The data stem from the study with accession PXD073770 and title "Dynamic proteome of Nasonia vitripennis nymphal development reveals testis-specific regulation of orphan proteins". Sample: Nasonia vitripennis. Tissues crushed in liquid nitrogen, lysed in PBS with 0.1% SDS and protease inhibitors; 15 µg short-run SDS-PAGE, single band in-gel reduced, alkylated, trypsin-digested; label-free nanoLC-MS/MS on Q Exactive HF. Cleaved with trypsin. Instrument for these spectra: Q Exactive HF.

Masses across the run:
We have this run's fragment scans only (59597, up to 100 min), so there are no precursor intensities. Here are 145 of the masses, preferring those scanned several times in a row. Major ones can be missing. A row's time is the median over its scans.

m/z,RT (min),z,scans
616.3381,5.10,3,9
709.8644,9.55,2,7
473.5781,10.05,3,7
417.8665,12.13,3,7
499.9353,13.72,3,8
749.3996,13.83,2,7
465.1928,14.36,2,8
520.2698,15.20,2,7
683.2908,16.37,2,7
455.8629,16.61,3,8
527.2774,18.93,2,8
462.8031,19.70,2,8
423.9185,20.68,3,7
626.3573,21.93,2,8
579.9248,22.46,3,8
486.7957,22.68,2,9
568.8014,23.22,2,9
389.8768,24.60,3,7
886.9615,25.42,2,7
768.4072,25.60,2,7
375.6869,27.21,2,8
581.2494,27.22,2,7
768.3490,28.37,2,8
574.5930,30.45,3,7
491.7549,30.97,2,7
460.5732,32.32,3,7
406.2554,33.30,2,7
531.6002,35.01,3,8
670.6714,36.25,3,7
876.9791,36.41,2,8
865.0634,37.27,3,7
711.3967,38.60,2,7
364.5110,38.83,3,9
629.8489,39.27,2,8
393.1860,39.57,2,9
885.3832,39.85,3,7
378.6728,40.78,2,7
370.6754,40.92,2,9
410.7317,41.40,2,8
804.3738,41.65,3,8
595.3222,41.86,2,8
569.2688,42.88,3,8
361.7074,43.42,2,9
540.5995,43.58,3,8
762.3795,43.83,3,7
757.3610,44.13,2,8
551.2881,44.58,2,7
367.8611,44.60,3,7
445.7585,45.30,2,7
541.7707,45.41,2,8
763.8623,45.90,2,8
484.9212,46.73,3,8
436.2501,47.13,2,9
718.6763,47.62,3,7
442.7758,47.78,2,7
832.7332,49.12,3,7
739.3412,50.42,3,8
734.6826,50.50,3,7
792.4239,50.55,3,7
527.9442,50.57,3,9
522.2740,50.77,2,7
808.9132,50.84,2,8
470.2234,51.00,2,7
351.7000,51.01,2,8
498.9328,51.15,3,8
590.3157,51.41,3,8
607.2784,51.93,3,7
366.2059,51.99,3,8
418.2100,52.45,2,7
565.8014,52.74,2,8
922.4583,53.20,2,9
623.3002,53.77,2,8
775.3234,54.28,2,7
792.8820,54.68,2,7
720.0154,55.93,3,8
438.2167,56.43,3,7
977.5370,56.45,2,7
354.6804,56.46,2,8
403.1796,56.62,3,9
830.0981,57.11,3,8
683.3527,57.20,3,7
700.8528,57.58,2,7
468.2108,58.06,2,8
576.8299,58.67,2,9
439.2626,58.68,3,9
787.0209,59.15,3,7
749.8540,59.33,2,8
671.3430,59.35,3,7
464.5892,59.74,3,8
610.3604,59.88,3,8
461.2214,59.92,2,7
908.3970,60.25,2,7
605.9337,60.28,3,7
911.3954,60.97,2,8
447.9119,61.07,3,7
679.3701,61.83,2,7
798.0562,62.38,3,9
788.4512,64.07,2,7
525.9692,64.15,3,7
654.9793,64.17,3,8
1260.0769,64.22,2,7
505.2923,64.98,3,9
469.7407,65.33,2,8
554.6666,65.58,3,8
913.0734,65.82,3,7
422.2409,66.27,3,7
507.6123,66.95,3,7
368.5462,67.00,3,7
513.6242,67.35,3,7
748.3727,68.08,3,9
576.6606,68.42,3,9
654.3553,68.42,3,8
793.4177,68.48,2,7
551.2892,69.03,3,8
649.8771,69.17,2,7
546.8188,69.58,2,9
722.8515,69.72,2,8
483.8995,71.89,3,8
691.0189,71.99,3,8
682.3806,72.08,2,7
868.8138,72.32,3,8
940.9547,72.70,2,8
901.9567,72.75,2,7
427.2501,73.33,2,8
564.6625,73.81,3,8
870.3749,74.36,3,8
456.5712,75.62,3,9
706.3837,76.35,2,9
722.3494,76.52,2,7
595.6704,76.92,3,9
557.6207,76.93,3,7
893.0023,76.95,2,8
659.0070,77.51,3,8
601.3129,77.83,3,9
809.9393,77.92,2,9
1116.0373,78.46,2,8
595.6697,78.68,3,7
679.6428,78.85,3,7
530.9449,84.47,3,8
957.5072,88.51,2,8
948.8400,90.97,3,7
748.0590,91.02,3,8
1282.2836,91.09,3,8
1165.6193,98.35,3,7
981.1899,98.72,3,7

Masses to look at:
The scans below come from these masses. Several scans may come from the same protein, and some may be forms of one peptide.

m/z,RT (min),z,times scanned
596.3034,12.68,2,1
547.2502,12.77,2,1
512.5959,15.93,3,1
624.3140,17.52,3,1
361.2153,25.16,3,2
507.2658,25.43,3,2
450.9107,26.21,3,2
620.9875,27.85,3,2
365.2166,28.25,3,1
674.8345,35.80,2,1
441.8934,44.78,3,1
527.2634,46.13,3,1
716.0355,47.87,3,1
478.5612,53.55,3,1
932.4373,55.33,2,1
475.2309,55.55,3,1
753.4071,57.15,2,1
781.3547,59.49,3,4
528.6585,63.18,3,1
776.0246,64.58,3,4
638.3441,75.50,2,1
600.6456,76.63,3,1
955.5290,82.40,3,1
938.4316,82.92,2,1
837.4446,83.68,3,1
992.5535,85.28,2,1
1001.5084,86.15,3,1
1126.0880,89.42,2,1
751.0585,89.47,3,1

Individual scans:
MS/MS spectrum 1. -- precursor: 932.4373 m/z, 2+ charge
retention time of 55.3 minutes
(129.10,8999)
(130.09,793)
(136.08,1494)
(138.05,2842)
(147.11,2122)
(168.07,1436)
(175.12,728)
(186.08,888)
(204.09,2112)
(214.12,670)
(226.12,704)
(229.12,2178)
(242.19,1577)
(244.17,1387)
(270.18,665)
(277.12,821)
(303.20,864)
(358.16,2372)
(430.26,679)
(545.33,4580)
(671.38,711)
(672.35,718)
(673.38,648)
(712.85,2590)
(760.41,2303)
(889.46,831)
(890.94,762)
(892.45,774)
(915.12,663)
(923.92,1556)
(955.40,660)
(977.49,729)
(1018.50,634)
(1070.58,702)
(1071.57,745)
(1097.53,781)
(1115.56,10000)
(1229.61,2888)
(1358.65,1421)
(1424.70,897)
Potential peptides:
1. LDEFENPEESGAPTSLK isolated at M+1, probability 99%
From: Protein hook (A0A7M7M6L3)
Assignments: 147.11 y1, 545.33 y5, 673.38 y7, 760.41 y8, 889.46 y9, 1018.50 y10, 1115.56 y11, 1229.61 y12, 1358.65 y13, 229.12 b2, 358.16 b3, 129.10 y1-H2O, 130.09 y1-NH3, 242.19 y2-H2O, 430.26 y4-H2O, 1097.53 y11-H2O, 226.12 int. GAP, 277.12 int. EF

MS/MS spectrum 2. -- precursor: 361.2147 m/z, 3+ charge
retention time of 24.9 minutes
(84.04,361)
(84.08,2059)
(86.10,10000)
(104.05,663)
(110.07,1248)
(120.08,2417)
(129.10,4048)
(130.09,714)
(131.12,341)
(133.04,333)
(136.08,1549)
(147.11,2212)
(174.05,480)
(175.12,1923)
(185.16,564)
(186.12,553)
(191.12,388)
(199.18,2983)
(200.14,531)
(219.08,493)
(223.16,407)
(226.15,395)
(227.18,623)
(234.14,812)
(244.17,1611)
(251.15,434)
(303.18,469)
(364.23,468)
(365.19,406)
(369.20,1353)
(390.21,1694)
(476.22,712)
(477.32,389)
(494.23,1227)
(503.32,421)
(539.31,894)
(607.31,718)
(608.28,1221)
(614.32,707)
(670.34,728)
Potential peptides:
1. GKLIMGIGHR, probability 98%
From: ATP-citrate synthase (100119651, A0A7M7H182)
Assignments: 175.12 y1, 369.20 y3, 539.31 y5, 670.34 y6, 186.12 b2, 84.08 K-NH3 immonium, 86.10 L/I immonium, 104.05 M immonium, 110.07 H immonium

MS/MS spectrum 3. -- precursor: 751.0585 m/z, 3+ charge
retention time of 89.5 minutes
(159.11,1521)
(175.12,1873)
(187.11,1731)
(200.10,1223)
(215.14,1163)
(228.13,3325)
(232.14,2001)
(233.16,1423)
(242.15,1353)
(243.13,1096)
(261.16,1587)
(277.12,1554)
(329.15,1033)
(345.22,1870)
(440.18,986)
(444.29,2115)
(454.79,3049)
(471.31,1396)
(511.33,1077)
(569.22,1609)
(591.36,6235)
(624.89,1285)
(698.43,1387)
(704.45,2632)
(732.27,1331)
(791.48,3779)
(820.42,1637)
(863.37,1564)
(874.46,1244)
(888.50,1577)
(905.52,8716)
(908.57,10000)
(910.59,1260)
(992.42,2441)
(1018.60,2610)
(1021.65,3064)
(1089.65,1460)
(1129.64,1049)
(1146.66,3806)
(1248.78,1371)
Potential peptides:
1. EEAQEYIEIGAINSLFVLGR, probability 99%
From: ATP-citrate synthase (100119651, A0A7M7H182)
Assignments: 175.12 y1, 232.14 y2, 345.22 y3, 444.29 y4, 591.36 y5, 704.45 y6, 791.48 y7, 905.52 y8, 1018.60 y9, 1089.65 y10, 1146.66 y11, 863.37 b7, 992.42 b8, 888.50 y8-NH3, 1129.64 y11-NH3, 440.18 b4-H2O, 569.22 b5-H2O, 732.27 b6-H2O, 200.10 int. AQ, 215.14 int. IE-CO, 228.13 int. IN, 233.16 int. LF-CO, 242.15 int. IGA, 243.13 int. IE, 261.16 int. LF, 329.15 int. EAQ

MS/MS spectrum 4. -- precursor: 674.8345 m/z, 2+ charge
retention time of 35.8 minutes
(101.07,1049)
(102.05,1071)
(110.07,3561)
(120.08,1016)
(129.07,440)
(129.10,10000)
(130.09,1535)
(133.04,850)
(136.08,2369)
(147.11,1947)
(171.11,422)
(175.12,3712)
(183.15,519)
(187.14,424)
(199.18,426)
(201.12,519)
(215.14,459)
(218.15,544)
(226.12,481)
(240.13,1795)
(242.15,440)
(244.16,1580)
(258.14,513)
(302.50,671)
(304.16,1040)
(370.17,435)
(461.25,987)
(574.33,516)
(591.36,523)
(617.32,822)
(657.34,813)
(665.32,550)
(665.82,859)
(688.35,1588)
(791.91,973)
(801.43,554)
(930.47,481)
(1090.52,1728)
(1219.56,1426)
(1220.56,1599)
Potential peptides:
1. KEC[Carbamidomethyl]ELAALEER isolated at M+1, probability 99%
From: Protein hook (A0A7M7M6L3)
Assignments: 175.12 y1, 304.16 y2, 617.32 y5, 688.35 y6, 801.43 y7, 930.47 y8, 1090.52 y9, 1219.56 y10, 258.14 b2, 240.13 b2-H2O, 665.32 p-H2O(2+), 665.82 p-NH3(2+), 102.05 E immonium, 133.04 C(cam) immonium, 1220.56 y10 isotope

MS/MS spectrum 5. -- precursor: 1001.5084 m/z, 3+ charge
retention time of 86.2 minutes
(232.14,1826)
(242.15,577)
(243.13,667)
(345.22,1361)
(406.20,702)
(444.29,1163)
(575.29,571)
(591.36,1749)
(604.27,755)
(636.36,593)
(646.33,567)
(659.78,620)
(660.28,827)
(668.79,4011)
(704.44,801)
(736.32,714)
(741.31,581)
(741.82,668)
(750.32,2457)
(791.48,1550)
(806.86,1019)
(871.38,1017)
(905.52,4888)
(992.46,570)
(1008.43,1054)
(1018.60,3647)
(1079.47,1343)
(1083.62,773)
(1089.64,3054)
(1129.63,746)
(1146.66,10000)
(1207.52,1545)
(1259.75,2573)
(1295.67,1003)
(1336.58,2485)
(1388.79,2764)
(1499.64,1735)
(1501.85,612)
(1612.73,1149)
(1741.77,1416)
Potential peptides:
1. NSGSFTREEAQEYIEIGAINSLFVLGR isolated at M+2, probability 99%
From: ATP-citrate synthase (100119651, A0A7M7H182)
Assignments: 232.14 y2, 345.22 y3, 444.29 y4, 591.36 y5, 704.44 y6, 791.48 y7, 905.52 y8, 1018.60 y9, 1089.64 y10, 1146.66 y11, 1259.75 y12, 1388.79 y13, 1501.85 y14, 1008.43 b9, 1079.47 b10, 1207.52 b11, 604.27 b11(2+), 1336.58 b12, 668.79 b12(2+), 1499.64 b13, 750.32 b13(2+), 1612.73 b14, 806.86 b14(2+), 1741.77 b15, 871.38 b15(2+), 1129.63 y11-NH3, 659.78 b12-H2O(2+), 660.28 b12-NH3(2+), 741.31 b13-H2O(2+), 741.82 b13-NH3(2+), 242.15 int. IGA, 243.13 int. IE, 406.20 int. EYI

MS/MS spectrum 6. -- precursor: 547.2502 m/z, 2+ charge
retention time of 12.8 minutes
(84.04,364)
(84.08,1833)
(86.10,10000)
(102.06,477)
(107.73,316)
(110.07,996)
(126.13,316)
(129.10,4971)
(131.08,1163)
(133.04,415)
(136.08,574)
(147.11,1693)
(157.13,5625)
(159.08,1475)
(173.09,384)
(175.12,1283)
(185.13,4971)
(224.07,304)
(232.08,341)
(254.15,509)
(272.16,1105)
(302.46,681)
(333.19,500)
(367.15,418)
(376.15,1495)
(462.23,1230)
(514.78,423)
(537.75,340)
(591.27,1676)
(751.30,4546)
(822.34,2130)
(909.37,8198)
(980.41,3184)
Potential peptides:
1. IASAC[Carbamidomethyl]EESAR, probability 99%
From: Inositol 2-dehydrogenase (100120331, A0A7M7HEE9)
Assignments: 175.12 y1, 333.19 y3, 462.23 y4, 591.27 y5, 751.30 y6, 376.15 y6(2+), 822.34 y7, 909.37 y8, 980.41 y9, 185.13 b2, 272.16 b3, 367.15 y6-H2O(2+), 254.15 b3-H2O, 157.13 a2, 131.08 int. AS-CO, 159.08 int. AS, 232.08 int. AC[Carbamidomethyl], 84.04 E-H2O immonium, 86.10 L/I immonium, 102.06 E immonium, 133.04 C(cam) immonium

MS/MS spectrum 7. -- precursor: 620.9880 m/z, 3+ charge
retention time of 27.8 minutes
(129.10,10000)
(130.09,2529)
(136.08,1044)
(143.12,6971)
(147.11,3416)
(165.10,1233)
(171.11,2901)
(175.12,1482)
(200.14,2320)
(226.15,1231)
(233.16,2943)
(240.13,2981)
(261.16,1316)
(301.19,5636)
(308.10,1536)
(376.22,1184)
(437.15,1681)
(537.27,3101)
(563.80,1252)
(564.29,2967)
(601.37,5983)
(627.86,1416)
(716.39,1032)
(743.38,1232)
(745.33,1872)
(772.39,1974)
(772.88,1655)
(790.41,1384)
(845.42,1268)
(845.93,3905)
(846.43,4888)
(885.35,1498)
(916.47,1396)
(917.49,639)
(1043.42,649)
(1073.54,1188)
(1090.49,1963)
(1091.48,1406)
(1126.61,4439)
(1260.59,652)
Potential peptides:
1. AVFC[Carbamidomethyl]EKPIAEDPKGTAK, probability 99%
From: Inositol 2-dehydrogenase (100120331, A0A7M7HEE9)
Assignments: 147.11 y1, 376.22 y4, 601.37 y6, 301.19 y6(2+), 716.39 y7, 916.47 y9, 1126.61 y11, 563.80 y11(2+), 627.86 y12(2+), 772.39 y14(2+), 845.93 y15(2+), 564.29 y15(3+), 171.11 b2, 1260.59 b11, 743.38 b13(2+), 129.10 y1-H2O, 130.09 y1-NH3, 200.14 y2-H2O, 143.12 a2, 226.15 int. KP, 308.10 int. FC[Carbamidomethyl], 437.15 int. FC[Carbamidomethyl]E, 846.43 y15(2+) isotope

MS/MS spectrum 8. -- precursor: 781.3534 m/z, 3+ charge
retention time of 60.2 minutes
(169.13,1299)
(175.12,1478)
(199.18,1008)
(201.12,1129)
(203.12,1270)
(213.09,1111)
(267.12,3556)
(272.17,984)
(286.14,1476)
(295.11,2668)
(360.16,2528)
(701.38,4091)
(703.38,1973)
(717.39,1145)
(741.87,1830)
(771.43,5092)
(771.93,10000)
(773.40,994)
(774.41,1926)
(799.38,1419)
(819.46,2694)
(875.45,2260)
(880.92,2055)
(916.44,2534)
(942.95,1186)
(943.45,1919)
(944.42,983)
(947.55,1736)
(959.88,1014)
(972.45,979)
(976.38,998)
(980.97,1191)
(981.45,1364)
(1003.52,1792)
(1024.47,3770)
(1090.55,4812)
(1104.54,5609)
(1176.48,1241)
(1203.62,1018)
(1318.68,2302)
Potential peptides:
1. M[Oxidation]FSEAYDAGLHPQEFVNNTR, probability 90%
From: ATP-citrate synthase (100119651, A0A7M7H182)
Assignments: 175.12 y1, 1104.54 y9, 741.87 y13(2+), 799.38 y14(2+), 880.92 y15(2+), 916.44 y16(2+), 1024.47 y18(2+), 295.11 b2, 972.45 y17-NH3(2+), 267.12 a2

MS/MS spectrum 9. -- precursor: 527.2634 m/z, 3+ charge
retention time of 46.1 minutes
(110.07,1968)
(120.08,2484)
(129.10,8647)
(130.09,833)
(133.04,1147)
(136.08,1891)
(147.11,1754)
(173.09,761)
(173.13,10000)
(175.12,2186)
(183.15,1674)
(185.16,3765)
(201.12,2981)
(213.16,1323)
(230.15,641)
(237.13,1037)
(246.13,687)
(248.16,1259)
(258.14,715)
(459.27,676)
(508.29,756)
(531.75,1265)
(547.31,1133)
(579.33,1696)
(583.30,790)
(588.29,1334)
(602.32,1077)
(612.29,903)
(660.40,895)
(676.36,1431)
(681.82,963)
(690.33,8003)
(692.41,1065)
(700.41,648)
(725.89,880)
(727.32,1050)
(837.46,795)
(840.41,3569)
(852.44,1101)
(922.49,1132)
Potential peptides:
1. SIGFIGHYMDQRR, probability 99%
From: ATP-citrate synthase (100119651, A0A7M7H182)
Assignments: 175.12 y1, 459.27 y3, 230.15 y3(2+), 531.75 y8(2+), 588.29 y9(2+), 690.33 y11(2+), 201.12 b2, 258.14 b3, 681.82 y11-NH3(2+), 173.13 a2, 110.07 H immonium, 120.08 F immonium, 136.08 Y immonium

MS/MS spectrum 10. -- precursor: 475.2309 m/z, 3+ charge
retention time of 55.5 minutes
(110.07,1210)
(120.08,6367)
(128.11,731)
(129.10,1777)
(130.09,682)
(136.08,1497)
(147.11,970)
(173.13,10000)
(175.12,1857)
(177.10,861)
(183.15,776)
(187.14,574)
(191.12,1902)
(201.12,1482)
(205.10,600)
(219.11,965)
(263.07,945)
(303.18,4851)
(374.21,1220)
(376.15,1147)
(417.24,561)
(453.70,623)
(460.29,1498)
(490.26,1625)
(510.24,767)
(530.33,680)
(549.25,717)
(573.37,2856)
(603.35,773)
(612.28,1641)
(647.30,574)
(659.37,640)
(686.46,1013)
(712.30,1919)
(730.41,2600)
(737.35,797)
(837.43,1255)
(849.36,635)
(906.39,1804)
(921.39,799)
Against scan 9, the neutral mass is about 156.10 Da lighter. Recurring here: that scan's b2 and y1. Moved by the same mass, divided by the ion's charge: scan 9's y3 to 303.18 (y2 here), y8(2+) to 453.70 (y7(2+) here), y9(2+) to 510.24 (y8(2+) here), y11(2+) to 612.28 (y10(2+) here).
Potential peptides:
1. SIGFIGHYMDQR, probability 99%
From: ATP-citrate synthase (100119651, A0A7M7H182)
Assignments: 175.12 y1, 303.18 y2, 549.25 y4, 712.30 y5, 849.36 y6, 906.39 y7, 453.70 y7(2+), 510.24 y8(2+), 612.28 y10(2+), 201.12 b2, 173.13 a2, 177.10 int. GF-CO, 205.10 int. GF, 110.07 H immonium, 120.08 F immonium, 136.08 Y immonium

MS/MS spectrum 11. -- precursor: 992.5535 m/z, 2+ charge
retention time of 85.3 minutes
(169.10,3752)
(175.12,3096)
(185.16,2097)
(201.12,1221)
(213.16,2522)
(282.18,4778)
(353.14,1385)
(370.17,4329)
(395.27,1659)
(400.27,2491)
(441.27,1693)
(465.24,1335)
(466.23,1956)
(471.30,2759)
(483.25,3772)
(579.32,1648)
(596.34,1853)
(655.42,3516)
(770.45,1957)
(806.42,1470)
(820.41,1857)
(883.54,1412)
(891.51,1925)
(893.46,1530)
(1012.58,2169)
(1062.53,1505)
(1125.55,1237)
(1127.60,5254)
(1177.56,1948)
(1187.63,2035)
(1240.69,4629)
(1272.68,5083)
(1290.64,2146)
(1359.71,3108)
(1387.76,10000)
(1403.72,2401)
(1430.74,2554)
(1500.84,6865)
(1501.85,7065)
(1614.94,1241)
Potential peptides:
1. LVLDIASPIIEDTAATVSR, probability 90%
From: Circadian clock-controlled protein (100114918, A0A7M7G8G3)
Assignments: 175.12 y1, 820.41 y8, 1062.53 y10, 1272.68 y12, 1359.71 y13, 1430.74 y14, 213.16 b2, 441.27 b4, 466.23 y9-H2O(2+), 185.16 a2
Probably mixed in: NSPAIIFIDELDAIAPKR, charge 2, m/z 992.05; its peaks: 370.17 b4, 400.27 y3, 471.30 y4, 596.34 b6, 655.42 y6, 770.45 y7, 883.54 y8, 1012.58 y9, 1127.60 y10, 1240.69 y11, 1387.76 y12, 1500.84 y13

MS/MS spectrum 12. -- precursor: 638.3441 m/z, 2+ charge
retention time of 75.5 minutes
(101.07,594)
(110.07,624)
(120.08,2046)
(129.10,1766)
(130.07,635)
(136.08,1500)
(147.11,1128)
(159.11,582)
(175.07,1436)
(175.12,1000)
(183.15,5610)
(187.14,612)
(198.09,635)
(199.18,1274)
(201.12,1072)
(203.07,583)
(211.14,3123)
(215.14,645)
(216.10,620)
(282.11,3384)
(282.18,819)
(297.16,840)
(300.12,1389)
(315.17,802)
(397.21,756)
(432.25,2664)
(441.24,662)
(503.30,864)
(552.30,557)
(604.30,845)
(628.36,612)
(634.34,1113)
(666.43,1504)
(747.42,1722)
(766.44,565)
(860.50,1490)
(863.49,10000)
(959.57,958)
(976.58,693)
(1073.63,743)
Potential peptides:
1. DSPLPTIEYLK, probability 99%
From: Inositol 2-dehydrogenase (100120331, A0A7M7HEE9)
Assignments: 147.11 y1, 552.30 y4, 766.44 y6, 863.49 y7, 432.25 y7(2+), 976.58 y8, 1073.63 y9, 203.07 b2, 300.12 b3, 129.10 y1-H2O, 282.11 b3-H2O, 175.07 a2, 183.15 int. PL-CO, 187.14 int. TI-CO, 211.14 int. PL, 215.14 int. TI, 441.24 int. PTIE, 604.30 int. PTIEY, 136.08 Y immonium

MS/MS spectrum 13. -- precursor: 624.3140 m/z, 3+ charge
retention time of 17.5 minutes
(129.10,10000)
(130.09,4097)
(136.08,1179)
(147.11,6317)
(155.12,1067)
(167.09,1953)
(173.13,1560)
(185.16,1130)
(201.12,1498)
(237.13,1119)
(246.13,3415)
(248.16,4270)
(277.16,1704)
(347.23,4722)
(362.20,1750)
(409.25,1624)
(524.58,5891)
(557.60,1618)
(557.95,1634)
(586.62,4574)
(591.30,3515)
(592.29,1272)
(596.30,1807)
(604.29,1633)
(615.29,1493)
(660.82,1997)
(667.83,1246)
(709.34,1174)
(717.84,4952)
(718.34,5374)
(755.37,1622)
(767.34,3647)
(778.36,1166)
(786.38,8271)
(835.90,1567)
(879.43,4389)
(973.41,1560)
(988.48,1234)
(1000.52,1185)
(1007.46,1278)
Potential peptides:
1. LSVHNEERESSLQSQK, probability 99%
From: Protein hook (A0A7M7M6L3)
Assignments: 147.11 y1, 362.20 y3, 596.30 y10(2+), 660.82 y11(2+), 717.84 y12(2+), 786.38 y13(2+), 524.58 y13(3+), 835.90 y14(2+), 557.60 y14(3+), 879.43 y15(2+), 586.62 y15(3+), 201.12 b2, 755.37 b13(2+), 129.10 y1-H2O, 130.09 y1-NH3, 709.34 y12-NH3(2+), 173.13 a2, 718.34 y12(2+) isotope

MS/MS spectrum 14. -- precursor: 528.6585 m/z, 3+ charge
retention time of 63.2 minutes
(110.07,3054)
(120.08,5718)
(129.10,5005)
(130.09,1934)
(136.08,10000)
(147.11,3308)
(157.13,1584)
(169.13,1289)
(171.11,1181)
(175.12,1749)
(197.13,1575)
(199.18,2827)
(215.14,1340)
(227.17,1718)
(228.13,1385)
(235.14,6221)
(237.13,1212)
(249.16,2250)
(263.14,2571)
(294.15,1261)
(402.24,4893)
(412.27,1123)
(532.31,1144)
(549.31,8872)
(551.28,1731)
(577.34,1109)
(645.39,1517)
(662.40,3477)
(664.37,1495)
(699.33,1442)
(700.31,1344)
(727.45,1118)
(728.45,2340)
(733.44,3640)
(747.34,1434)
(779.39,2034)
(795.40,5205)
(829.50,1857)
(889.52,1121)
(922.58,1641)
Potential peptides:
1. KKEPVIGVAIFGLGR, probability 99%
From: Inositol 2-dehydrogenase (100120331, A0A7M7HEE9)
Assignments: 175.12 y1, 402.24 y4, 549.31 y5, 662.40 y6, 733.44 y7, 889.52 y9, 129.10 b2(2+), 922.58 b9, 228.13 int. GVA, 120.08 F immonium

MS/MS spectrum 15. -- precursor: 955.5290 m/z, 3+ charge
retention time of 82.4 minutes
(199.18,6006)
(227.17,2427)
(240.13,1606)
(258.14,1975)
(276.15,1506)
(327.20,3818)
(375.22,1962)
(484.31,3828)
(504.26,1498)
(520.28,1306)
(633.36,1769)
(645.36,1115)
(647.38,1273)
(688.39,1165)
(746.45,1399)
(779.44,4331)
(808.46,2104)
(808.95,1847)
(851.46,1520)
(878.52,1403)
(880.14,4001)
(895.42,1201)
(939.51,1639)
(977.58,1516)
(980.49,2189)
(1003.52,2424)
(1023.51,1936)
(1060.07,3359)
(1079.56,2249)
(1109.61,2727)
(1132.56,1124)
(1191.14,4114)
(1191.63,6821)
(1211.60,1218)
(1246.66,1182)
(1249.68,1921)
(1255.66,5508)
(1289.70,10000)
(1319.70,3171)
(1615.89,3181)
Potential peptides:
1. LIKEYVLENFPTKPLVEYALEVEK, probability 99%
From: ATP-citrate synthase (100119651, A0A7M7H182)
Assignments: 276.15 y2, 375.22 y3, 504.26 y4, 688.39 y6, 851.46 y7, 980.49 y8, 1079.56 y9, 1289.70 y11, 645.36 y11(2+), 1615.89 y14, 808.46 y14(2+), 1003.52 y17(2+), 1060.07 y18(2+), 1109.61 y19(2+), 1191.14 y20(2+), 1255.66 y21(2+), 1319.70 y22(2+), 880.14 y22(3+), 227.17 b2, 484.31 b4, 647.38 b5, 746.45 b6, 1249.68 b10, 258.14 y2-H2O, 1246.66 y21-H2O(2+), 779.44 b13-H2O(2+), 199.18 a2, 327.20 int. PTK, 520.28 int. KEYV, 1191.63 y20(2+) isotope

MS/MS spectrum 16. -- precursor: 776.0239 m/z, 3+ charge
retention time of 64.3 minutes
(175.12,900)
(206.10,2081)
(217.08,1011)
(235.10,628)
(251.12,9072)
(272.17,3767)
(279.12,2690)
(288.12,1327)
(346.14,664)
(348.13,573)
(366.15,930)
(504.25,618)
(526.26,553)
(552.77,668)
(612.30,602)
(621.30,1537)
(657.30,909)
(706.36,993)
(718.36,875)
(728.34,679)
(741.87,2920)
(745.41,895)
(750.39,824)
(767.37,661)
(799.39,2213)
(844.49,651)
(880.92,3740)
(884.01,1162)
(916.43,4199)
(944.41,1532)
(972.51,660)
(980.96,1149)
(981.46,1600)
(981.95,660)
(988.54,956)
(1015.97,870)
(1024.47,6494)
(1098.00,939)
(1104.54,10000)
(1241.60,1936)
Compared with scan 8, the neutral mass is about 15.99 Da lighter. Recurring here: that scan's y1, y9, y13(2+), y14(2+), y15(2+), y16(2+) and y18(2+). Shifted by that mass: that scan's b2 to 279.12.
Potential peptides:
1. MFSEAYDAGLHPQEFVNNTR, probability 99%
From: ATP-citrate synthase (100119651, A0A7M7H182)
Assignments: 175.12 y1, 504.25 y4, 750.39 y6, 1104.54 y9, 552.77 y9(2+), 1241.60 y10, 621.30 y10(2+), 706.36 y12(2+), 741.87 y13(2+), 799.39 y14(2+), 880.92 y15(2+), 916.43 y16(2+), 980.96 y17(2+), 1024.47 y18(2+), 1098.00 y19(2+), 279.12 b2, 366.15 b3, 612.30 y10-H2O(2+), 348.13 b3-H2O, 251.12 a2, 217.08 int. SE, 288.12 int. SEA, 981.46 y17(2+) isotope

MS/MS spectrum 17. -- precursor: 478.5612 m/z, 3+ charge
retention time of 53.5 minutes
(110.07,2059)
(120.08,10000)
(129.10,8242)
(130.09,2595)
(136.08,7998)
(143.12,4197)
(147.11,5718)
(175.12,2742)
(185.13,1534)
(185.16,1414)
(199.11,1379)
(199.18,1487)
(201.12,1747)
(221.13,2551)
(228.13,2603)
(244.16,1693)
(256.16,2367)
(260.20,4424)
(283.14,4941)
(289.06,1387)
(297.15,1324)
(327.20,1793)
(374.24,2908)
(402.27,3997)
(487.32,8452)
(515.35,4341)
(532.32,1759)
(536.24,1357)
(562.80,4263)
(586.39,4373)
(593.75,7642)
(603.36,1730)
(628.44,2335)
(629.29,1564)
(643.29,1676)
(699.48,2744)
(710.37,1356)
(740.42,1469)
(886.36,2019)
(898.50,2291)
Potential peptides: unassigned

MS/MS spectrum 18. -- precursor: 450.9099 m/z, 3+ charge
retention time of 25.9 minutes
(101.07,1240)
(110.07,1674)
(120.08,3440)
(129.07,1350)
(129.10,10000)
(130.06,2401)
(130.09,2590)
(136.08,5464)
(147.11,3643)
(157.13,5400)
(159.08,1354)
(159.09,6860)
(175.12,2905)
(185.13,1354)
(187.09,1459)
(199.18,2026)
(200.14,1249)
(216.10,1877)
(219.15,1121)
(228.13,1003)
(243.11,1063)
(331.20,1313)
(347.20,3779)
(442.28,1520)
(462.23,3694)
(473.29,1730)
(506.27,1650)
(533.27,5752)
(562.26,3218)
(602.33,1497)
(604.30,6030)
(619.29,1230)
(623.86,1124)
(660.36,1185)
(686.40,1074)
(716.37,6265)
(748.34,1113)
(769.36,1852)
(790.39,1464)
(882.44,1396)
Potential peptides:
1. AGNILLNNEGHAK, probability 90%
From: non-specific serine/threonine protein kinase (A0A7M7GB93)
Assignments: 147.11 y1, 769.36 y7, 882.44 y8, 129.07 b2, 243.11 b3, 129.10 y1-H2O, 130.09 y1-NH3, 200.14 y2-H2O, 101.07 a2, 110.07 H immonium
Probably mixed in: KSSC[Carbamidomethyl]VWAADATR, charge 3, m/z 451.22; its peaks: 175.12 y1, 347.20 y3, 462.23 y4, 533.27 y5, 562.26 b5, 604.30 y6, 748.34 b6, 790.39 y7

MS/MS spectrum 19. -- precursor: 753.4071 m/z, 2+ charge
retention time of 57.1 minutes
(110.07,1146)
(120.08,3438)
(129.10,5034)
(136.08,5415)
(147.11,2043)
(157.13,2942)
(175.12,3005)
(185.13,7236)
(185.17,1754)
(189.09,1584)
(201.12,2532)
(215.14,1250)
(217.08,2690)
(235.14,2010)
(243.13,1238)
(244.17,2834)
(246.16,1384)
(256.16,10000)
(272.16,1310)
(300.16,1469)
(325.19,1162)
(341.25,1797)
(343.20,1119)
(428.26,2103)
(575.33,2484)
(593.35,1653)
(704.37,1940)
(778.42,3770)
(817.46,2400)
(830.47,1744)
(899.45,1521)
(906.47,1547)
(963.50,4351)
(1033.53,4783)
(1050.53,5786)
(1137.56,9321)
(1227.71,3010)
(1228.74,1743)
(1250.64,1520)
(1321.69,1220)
Potential peptides:
1. LAALSSGQGQSFLAR, probability 99%
From: Protein hook (A0A7M7M6L3)
Assignments: 175.12 y1, 246.16 y2, 593.35 y5, 778.42 y7, 906.47 y8, 963.50 y9, 1050.53 y10, 1137.56 y11, 1250.64 y12, 1321.69 y13, 185.13 b2, 256.16 b3, 575.33 y5-H2O, 704.37 y6-NH3, 157.13 a2, 201.12 int. LS, 272.16 int. ALS, 343.20 int. AALS, 120.08 F immonium

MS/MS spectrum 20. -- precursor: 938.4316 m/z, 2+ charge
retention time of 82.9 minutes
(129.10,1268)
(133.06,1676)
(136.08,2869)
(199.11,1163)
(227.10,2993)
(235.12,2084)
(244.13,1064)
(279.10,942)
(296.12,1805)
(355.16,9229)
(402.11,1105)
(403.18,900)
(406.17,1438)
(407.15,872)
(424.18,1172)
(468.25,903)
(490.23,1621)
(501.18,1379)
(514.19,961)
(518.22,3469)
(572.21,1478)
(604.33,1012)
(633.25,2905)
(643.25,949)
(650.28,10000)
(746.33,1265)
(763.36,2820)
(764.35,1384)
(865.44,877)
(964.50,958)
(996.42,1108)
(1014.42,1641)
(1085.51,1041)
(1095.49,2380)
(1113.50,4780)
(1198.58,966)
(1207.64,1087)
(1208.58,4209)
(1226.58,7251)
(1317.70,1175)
Potential peptides:
1. HPWDDISYVLPEQYN, probability 99%
From: ATP-citrate synthase (100119651, A0A7M7H182)
Assignments: 133.06 y1, 296.12 y2, 424.18 y3, 650.28 y5, 763.36 y6, 235.12 b2, 1014.42 b8, 1113.50 b9, 1226.58 b10, 279.10 y2-NH3, 406.17 y3-H2O, 407.15 y3-NH3, 403.18 b3-H2O, 633.25 b5-H2O, 746.33 b6-H2O, 996.42 b8-H2O, 1095.49 b9-H2O, 1208.58 b10-H2O, 1198.58 a10, 199.11 int. PE-CO, 227.10 int. PE, 355.16 int. PEQ, 468.25 int. LPEQ, 514.19 int. PWDD, 518.22 int. PEQY, 136.08 Y immonium

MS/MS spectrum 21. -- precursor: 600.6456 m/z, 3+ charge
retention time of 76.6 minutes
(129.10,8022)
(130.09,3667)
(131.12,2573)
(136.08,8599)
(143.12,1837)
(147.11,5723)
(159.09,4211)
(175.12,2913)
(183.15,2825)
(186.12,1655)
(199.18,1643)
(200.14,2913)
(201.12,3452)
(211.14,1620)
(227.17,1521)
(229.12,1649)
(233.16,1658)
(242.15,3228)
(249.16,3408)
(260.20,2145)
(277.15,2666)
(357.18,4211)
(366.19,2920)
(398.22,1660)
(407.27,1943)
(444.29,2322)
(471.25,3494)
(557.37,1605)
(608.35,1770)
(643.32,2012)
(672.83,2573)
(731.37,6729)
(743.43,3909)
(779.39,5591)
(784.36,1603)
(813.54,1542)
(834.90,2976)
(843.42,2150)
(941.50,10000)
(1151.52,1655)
Potential peptides:
1. IQNVFNEREFDFLK isolated at M+1, probability 90%
From: non-specific serine/threonine protein kinase (A0A7M7GB93)
Assignments: 147.11 y1, 260.20 y2, 407.27 y3, 672.83 y10(2+), 779.39 y12(2+), 843.42 y13(2+), 242.15 b2, 129.10 y1-H2O, 130.09 y1-NH3, 834.90 y13-NH3(2+)

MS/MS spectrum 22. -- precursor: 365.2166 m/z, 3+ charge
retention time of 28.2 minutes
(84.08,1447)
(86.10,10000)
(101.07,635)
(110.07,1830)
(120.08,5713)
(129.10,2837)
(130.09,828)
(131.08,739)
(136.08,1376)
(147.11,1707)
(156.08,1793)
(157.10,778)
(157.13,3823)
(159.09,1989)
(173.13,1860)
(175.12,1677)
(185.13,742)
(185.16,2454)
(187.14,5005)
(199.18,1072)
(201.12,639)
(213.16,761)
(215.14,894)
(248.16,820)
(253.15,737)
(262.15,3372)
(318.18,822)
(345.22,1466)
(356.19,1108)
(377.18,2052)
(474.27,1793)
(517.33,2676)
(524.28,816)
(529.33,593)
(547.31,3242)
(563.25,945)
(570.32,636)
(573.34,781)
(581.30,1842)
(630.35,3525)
Potential peptides: no peptide assigned

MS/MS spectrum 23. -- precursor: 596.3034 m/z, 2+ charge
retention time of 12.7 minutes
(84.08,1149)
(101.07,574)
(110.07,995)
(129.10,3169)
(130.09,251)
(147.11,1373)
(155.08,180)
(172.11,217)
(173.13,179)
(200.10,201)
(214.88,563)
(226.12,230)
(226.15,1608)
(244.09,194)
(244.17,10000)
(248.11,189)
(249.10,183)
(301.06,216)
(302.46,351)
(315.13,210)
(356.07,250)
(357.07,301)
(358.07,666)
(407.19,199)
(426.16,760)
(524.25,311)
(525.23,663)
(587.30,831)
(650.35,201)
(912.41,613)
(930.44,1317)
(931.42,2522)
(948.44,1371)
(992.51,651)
Potential peptides:
1. QADQVYKDPK, probability 99%
From: Inositol 2-dehydrogenase (100120331, A0A7M7HEE9)
Assignments: 147.11 y1, 244.17 y2, 650.35 y5, 992.51 y8, 200.10 b2, 315.13 b3, 948.44 b8, 129.10 y1-H2O, 130.09 y1-NH3, 226.15 y2-H2O, 426.16 b4-NH3, 524.25 b5-H2O, 525.23 b5-NH3, 930.44 b8-H2O, 931.42 b8-NH3, 101.07 a1, 172.11 a2, 587.30 p-H2O(2+), 244.09 int. DQ, 407.19 int. YKD, 84.08 K-NH3 immonium

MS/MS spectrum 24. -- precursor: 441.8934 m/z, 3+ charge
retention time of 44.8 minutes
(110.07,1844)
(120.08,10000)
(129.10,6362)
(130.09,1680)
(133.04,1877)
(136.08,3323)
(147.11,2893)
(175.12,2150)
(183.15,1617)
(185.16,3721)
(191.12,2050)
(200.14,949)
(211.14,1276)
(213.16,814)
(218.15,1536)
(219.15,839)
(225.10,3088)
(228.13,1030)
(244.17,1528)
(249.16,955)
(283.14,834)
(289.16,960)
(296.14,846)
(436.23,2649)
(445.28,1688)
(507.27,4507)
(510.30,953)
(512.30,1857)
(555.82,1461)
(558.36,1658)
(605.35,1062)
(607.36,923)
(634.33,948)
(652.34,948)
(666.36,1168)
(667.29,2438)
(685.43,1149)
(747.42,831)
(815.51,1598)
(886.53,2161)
Potential peptides:
1. NGKPLFC[Carbamidomethyl]AFNR, probability 99%
From: Inositol 2-dehydrogenase (100120331, A0A7M7HEE9)
Assignments: 175.12 y1, 289.16 y2, 436.23 y3, 507.27 y4, 667.29 y5, 510.30 b5, 283.14 b3-NH3, 120.08 F immonium, 133.04 C(cam) immonium
Probably mixed in: LVSHAGSLINLAK, charge 3, m/z 441.60; its peaks: 147.11 y1, 213.16 b2, 218.15 y2, 445.28 y4, 558.36 y5, 652.34 b7, 886.53 y9

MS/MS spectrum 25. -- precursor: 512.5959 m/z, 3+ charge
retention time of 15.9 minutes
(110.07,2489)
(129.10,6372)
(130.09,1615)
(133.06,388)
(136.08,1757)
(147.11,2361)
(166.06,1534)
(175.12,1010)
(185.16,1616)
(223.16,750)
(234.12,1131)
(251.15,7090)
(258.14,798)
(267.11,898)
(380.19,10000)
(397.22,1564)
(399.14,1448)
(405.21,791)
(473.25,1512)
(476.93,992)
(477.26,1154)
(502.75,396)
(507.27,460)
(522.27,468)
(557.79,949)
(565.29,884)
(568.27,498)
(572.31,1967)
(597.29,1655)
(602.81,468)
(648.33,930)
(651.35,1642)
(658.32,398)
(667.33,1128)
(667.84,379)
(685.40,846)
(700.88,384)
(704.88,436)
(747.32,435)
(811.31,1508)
Potential peptides:
1. AGTIHM[Oxidation]SHLVSNPR, probability 90%
From: Inositol 2-dehydrogenase (100120331, A0A7M7HEE9)
Assignments: 175.12 y1, 473.25 y4, 572.31 y5, 685.40 y6, 597.29 y10(2+), 565.29 y10-CH4SO(2+), 110.07 H immonium

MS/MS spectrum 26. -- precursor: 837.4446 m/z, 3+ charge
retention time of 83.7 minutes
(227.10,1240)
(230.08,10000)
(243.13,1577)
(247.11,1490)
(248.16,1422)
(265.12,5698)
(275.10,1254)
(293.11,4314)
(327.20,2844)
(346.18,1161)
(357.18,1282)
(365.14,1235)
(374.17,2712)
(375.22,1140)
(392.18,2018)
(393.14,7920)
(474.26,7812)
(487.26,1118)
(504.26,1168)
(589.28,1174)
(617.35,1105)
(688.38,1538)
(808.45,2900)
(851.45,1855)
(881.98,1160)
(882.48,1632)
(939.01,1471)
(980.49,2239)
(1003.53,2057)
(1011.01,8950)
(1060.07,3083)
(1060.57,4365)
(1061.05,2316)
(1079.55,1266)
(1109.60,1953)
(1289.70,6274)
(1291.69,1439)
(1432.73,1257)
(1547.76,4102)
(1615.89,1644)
Compared with scan 15, this peptide measures about 354.25 Da lighter. Recurring here: scan 15's y8, y9, y11, y14, y14(2+), y17(2+), y18(2+) and y19(2+).
Potential peptides:
1. EYVLENFPTKPLVEYALEVEK, probability 99%
From: ATP-citrate synthase (100119651, A0A7M7H182)
Assignments: 375.22 y3, 504.26 y4, 617.35 y5, 688.38 y6, 851.45 y7, 980.49 y8, 1079.55 y9, 1289.70 y11, 1615.89 y14, 808.45 y14(2+), 881.98 y15(2+), 939.01 y16(2+), 1003.53 y17(2+), 1060.07 y18(2+), 1109.60 y19(2+), 293.11 b2, 392.18 b3, 275.10 b2-H2O, 374.17 b3-H2O, 487.26 b4-H2O, 265.12 a2, 243.13 int. LE, 327.20 int. PTK, 346.18 int. FPT, 357.18 int. LEN, 882.48 y15(2+) isotope, 1060.57 y18(2+) isotope

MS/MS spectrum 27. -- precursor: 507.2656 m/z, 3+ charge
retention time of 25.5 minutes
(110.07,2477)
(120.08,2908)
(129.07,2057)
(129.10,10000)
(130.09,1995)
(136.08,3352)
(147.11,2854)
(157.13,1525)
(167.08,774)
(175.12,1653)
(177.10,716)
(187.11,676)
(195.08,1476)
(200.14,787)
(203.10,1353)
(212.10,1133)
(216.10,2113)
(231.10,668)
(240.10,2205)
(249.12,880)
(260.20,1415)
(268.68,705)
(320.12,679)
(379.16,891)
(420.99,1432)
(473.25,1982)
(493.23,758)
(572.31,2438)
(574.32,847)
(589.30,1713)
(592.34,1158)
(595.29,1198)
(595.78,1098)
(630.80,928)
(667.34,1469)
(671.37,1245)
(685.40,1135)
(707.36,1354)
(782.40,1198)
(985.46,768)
Relative to scan 25, this peptide measures about 15.99 Da lighter. Recurring here: that scan's y1, y4, y5 and y6. Shifted by that mass, divided by the ion's charge: that scan's y10(2+) to 589.30.
Potential peptides:
1. AGTIHMSHLVSNPR, probability 90%
From: Inositol 2-dehydrogenase (100120331, A0A7M7HEE9)
Assignments: 175.12 y1, 473.25 y4, 572.31 y5, 685.40 y6, 589.30 y10(2+), 129.07 b2, 212.10 b3-H2O, 110.07 H immonium

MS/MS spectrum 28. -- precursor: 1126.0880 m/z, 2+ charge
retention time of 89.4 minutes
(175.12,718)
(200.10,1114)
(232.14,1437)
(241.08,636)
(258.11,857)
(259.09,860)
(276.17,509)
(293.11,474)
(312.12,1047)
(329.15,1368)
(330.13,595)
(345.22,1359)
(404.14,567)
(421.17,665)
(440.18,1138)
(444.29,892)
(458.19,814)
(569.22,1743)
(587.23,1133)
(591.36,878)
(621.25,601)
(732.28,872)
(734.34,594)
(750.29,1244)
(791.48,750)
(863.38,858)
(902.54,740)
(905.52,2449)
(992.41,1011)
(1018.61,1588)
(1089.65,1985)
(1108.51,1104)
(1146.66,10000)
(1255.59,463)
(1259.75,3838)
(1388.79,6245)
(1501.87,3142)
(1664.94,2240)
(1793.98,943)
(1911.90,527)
Same neutral mass as scan 3, at another charge and at about the same time. Recurring here: scan 3's y3, y4, y5, y7, y8, y9, y10 and y11.
Potential peptides:
1. EEAQEYIEIGAINSLFVLGR, probability 99%
From: ATP-citrate synthase (100119651, A0A7M7H182)
Assignments: 175.12 y1, 232.14 y2, 345.22 y3, 444.29 y4, 591.36 y5, 791.48 y7, 905.52 y8, 1018.61 y9, 1089.65 y10, 1146.66 y11, 1259.75 y12, 1388.79 y13, 1501.87 y14, 1664.94 y15, 1793.98 y16, 259.09 b2, 330.13 b3, 458.19 b4, 587.23 b5, 750.29 b6, 863.38 b7, 992.41 b8, 241.08 b2-H2O, 312.12 b3-H2O, 440.18 b4-H2O, 569.22 b5-H2O, 732.28 b6-H2O, 200.10 int. AQ, 258.11 int. QE, 293.11 int. EY, 329.15 int. EAQ, 421.17 int. QEY

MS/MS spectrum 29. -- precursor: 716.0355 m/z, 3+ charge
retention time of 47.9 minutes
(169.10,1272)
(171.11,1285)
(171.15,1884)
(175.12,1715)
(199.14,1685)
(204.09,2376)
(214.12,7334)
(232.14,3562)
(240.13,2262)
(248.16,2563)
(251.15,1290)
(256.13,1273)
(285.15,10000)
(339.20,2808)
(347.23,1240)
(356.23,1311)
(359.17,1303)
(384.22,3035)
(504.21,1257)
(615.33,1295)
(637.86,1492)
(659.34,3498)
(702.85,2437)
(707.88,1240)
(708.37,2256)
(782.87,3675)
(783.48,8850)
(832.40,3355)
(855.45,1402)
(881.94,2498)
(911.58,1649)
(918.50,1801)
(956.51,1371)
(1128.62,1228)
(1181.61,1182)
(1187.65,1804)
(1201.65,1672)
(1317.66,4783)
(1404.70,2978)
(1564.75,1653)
Potential peptides:
1. VNAVVVC[Carbamidomethyl]SPTYTHEEIVTK, probability 99%
From: Inositol 2-dehydrogenase (100120331, A0A7M7HEE9)
Assignments: 248.16 y2, 347.23 y3, 855.45 y7, 956.51 y8, 1317.66 y11, 659.34 y11(2+), 1404.70 y12, 702.85 y12(2+), 1564.75 y13, 782.87 y13(2+), 832.40 y14(2+), 881.94 y15(2+), 214.12 b2, 285.15 b3, 384.22 b4, 356.23 a4, 171.11 int. AV, 171.15 int. VV-CO, 199.14 int. VV, 359.17 int. VVC[Carbamidomethyl]

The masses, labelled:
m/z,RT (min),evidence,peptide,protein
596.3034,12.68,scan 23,QADQVYKDPK,Inositol 2-dehydrogenase (A0A7M7HEE9)
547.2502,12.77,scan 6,IASAC[Carbamidomethyl]EESAR,Inositol 2-dehydrogenase (A0A7M7HEE9)
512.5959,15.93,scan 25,AGTIHM[Oxidation]SHLVSNPR,Inositol 2-dehydrogenase (A0A7M7HEE9)
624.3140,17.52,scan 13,LSVHNEERESSLQSQK,Protein hook (A0A7M7M6L3)
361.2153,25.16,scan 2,GKLIMGIGHR,ATP-citrate synthase (A0A7M7H182)
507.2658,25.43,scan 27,AGTIHMSHLVSNPR,Inositol 2-dehydrogenase (A0A7M7HEE9)
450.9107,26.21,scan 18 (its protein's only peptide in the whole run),AGNILLNNEGHAK,non-specific serine/threonine protein kinase (A0A7M7GB93) (rests on one peptide)
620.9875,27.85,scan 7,AVFC[Carbamidomethyl]EKPIAEDPKGTAK,Inositol 2-dehydrogenase (A0A7M7HEE9)
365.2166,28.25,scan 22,unassigned,-
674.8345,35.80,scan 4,KEC[Carbamidomethyl]ELAALEER isolated at M+1,Protein hook (A0A7M7M6L3)
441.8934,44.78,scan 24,NGKPLFC[Carbamidomethyl]AFNR,Inositol 2-dehydrogenase (A0A7M7HEE9)
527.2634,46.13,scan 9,SIGFIGHYMDQRR,ATP-citrate synthase (A0A7M7H182)
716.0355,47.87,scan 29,VNAVVVC[Carbamidomethyl]SPTYTHEEIVTK,Inositol 2-dehydrogenase (A0A7M7HEE9)
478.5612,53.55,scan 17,unassigned,-
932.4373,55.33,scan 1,LDEFENPEESGAPTSLK isolated at M+1,Protein hook (A0A7M7M6L3)
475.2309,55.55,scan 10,SIGFIGHYMDQR,ATP-citrate synthase (A0A7M7H182)
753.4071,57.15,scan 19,LAALSSGQGQSFLAR,Protein hook (A0A7M7M6L3)
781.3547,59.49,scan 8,M[Oxidation]FSEAYDAGLHPQEFVNNTR,ATP-citrate synthase (A0A7M7H182)
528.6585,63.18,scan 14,KKEPVIGVAIFGLGR,Inositol 2-dehydrogenase (A0A7M7HEE9)
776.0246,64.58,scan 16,MFSEAYDAGLHPQEFVNNTR,ATP-citrate synthase (A0A7M7H182)
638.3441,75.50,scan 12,DSPLPTIEYLK,Inositol 2-dehydrogenase (A0A7M7HEE9)
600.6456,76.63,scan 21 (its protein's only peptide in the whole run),IQNVFNEREFDFLK isolated at M+1,non-specific serine/threonine protein kinase (A0A7M7GB93) (rests on one peptide)
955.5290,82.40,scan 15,LIKEYVLENFPTKPLVEYALEVEK,ATP-citrate synthase (A0A7M7H182)
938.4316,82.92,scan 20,HPWDDISYVLPEQYN,ATP-citrate synthase (A0A7M7H182)
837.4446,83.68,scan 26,EYVLENFPTKPLVEYALEVEK,ATP-citrate synthase (A0A7M7H182)
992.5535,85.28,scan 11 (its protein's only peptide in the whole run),LVLDIASPIIEDTAATVSR,Circadian clock-controlled protein (A0A7M7G8G3) (rests on one peptide)
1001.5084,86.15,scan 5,NSGSFTREEAQEYIEIGAINSLFVLGR isolated at M+2,ATP-citrate synthase (A0A7M7H182)
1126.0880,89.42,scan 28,EEAQEYIEIGAINSLFVLGR,ATP-citrate synthase (A0A7M7H182)
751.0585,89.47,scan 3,EEAQEYIEIGAINSLFVLGR,ATP-citrate synthase (A0A7M7H182)

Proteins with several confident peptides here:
- Scans 1, 4, 13 and 19: 4 peptides of Protein hook (A0A7M7M6L3). These scans cover residues 226-242, 551-566, 579-589 and 677-691 of its 707 residues.
- Scans 2, 3, 5, 8, 9, 10, 15, 16, 20, 26 and 28: 9 peptides of ATP-citrate synthase (100119651, A0A7M7H182). These scans cover residues 932-951, 954-963, 976-999, 1026-1065 and 1073-1087 of its 1087 residues.
- Scans 6, 7, 12, 14, 23, 24, 25, 27 and 29: 8 peptides of Inositol 2-dehydrogenase (100120331, A0A7M7HEE9). These scans cover residues 40-68, 101-129, 136-152, 160-170, 200-210 and 362-371 of its 389 residues.
- Scans 18 and 21: 2 peptides of non-specific serine/threonine protein kinase (A0A7M7GB93). These scans cover residues 152-164 and 465-478 of its 528 residues.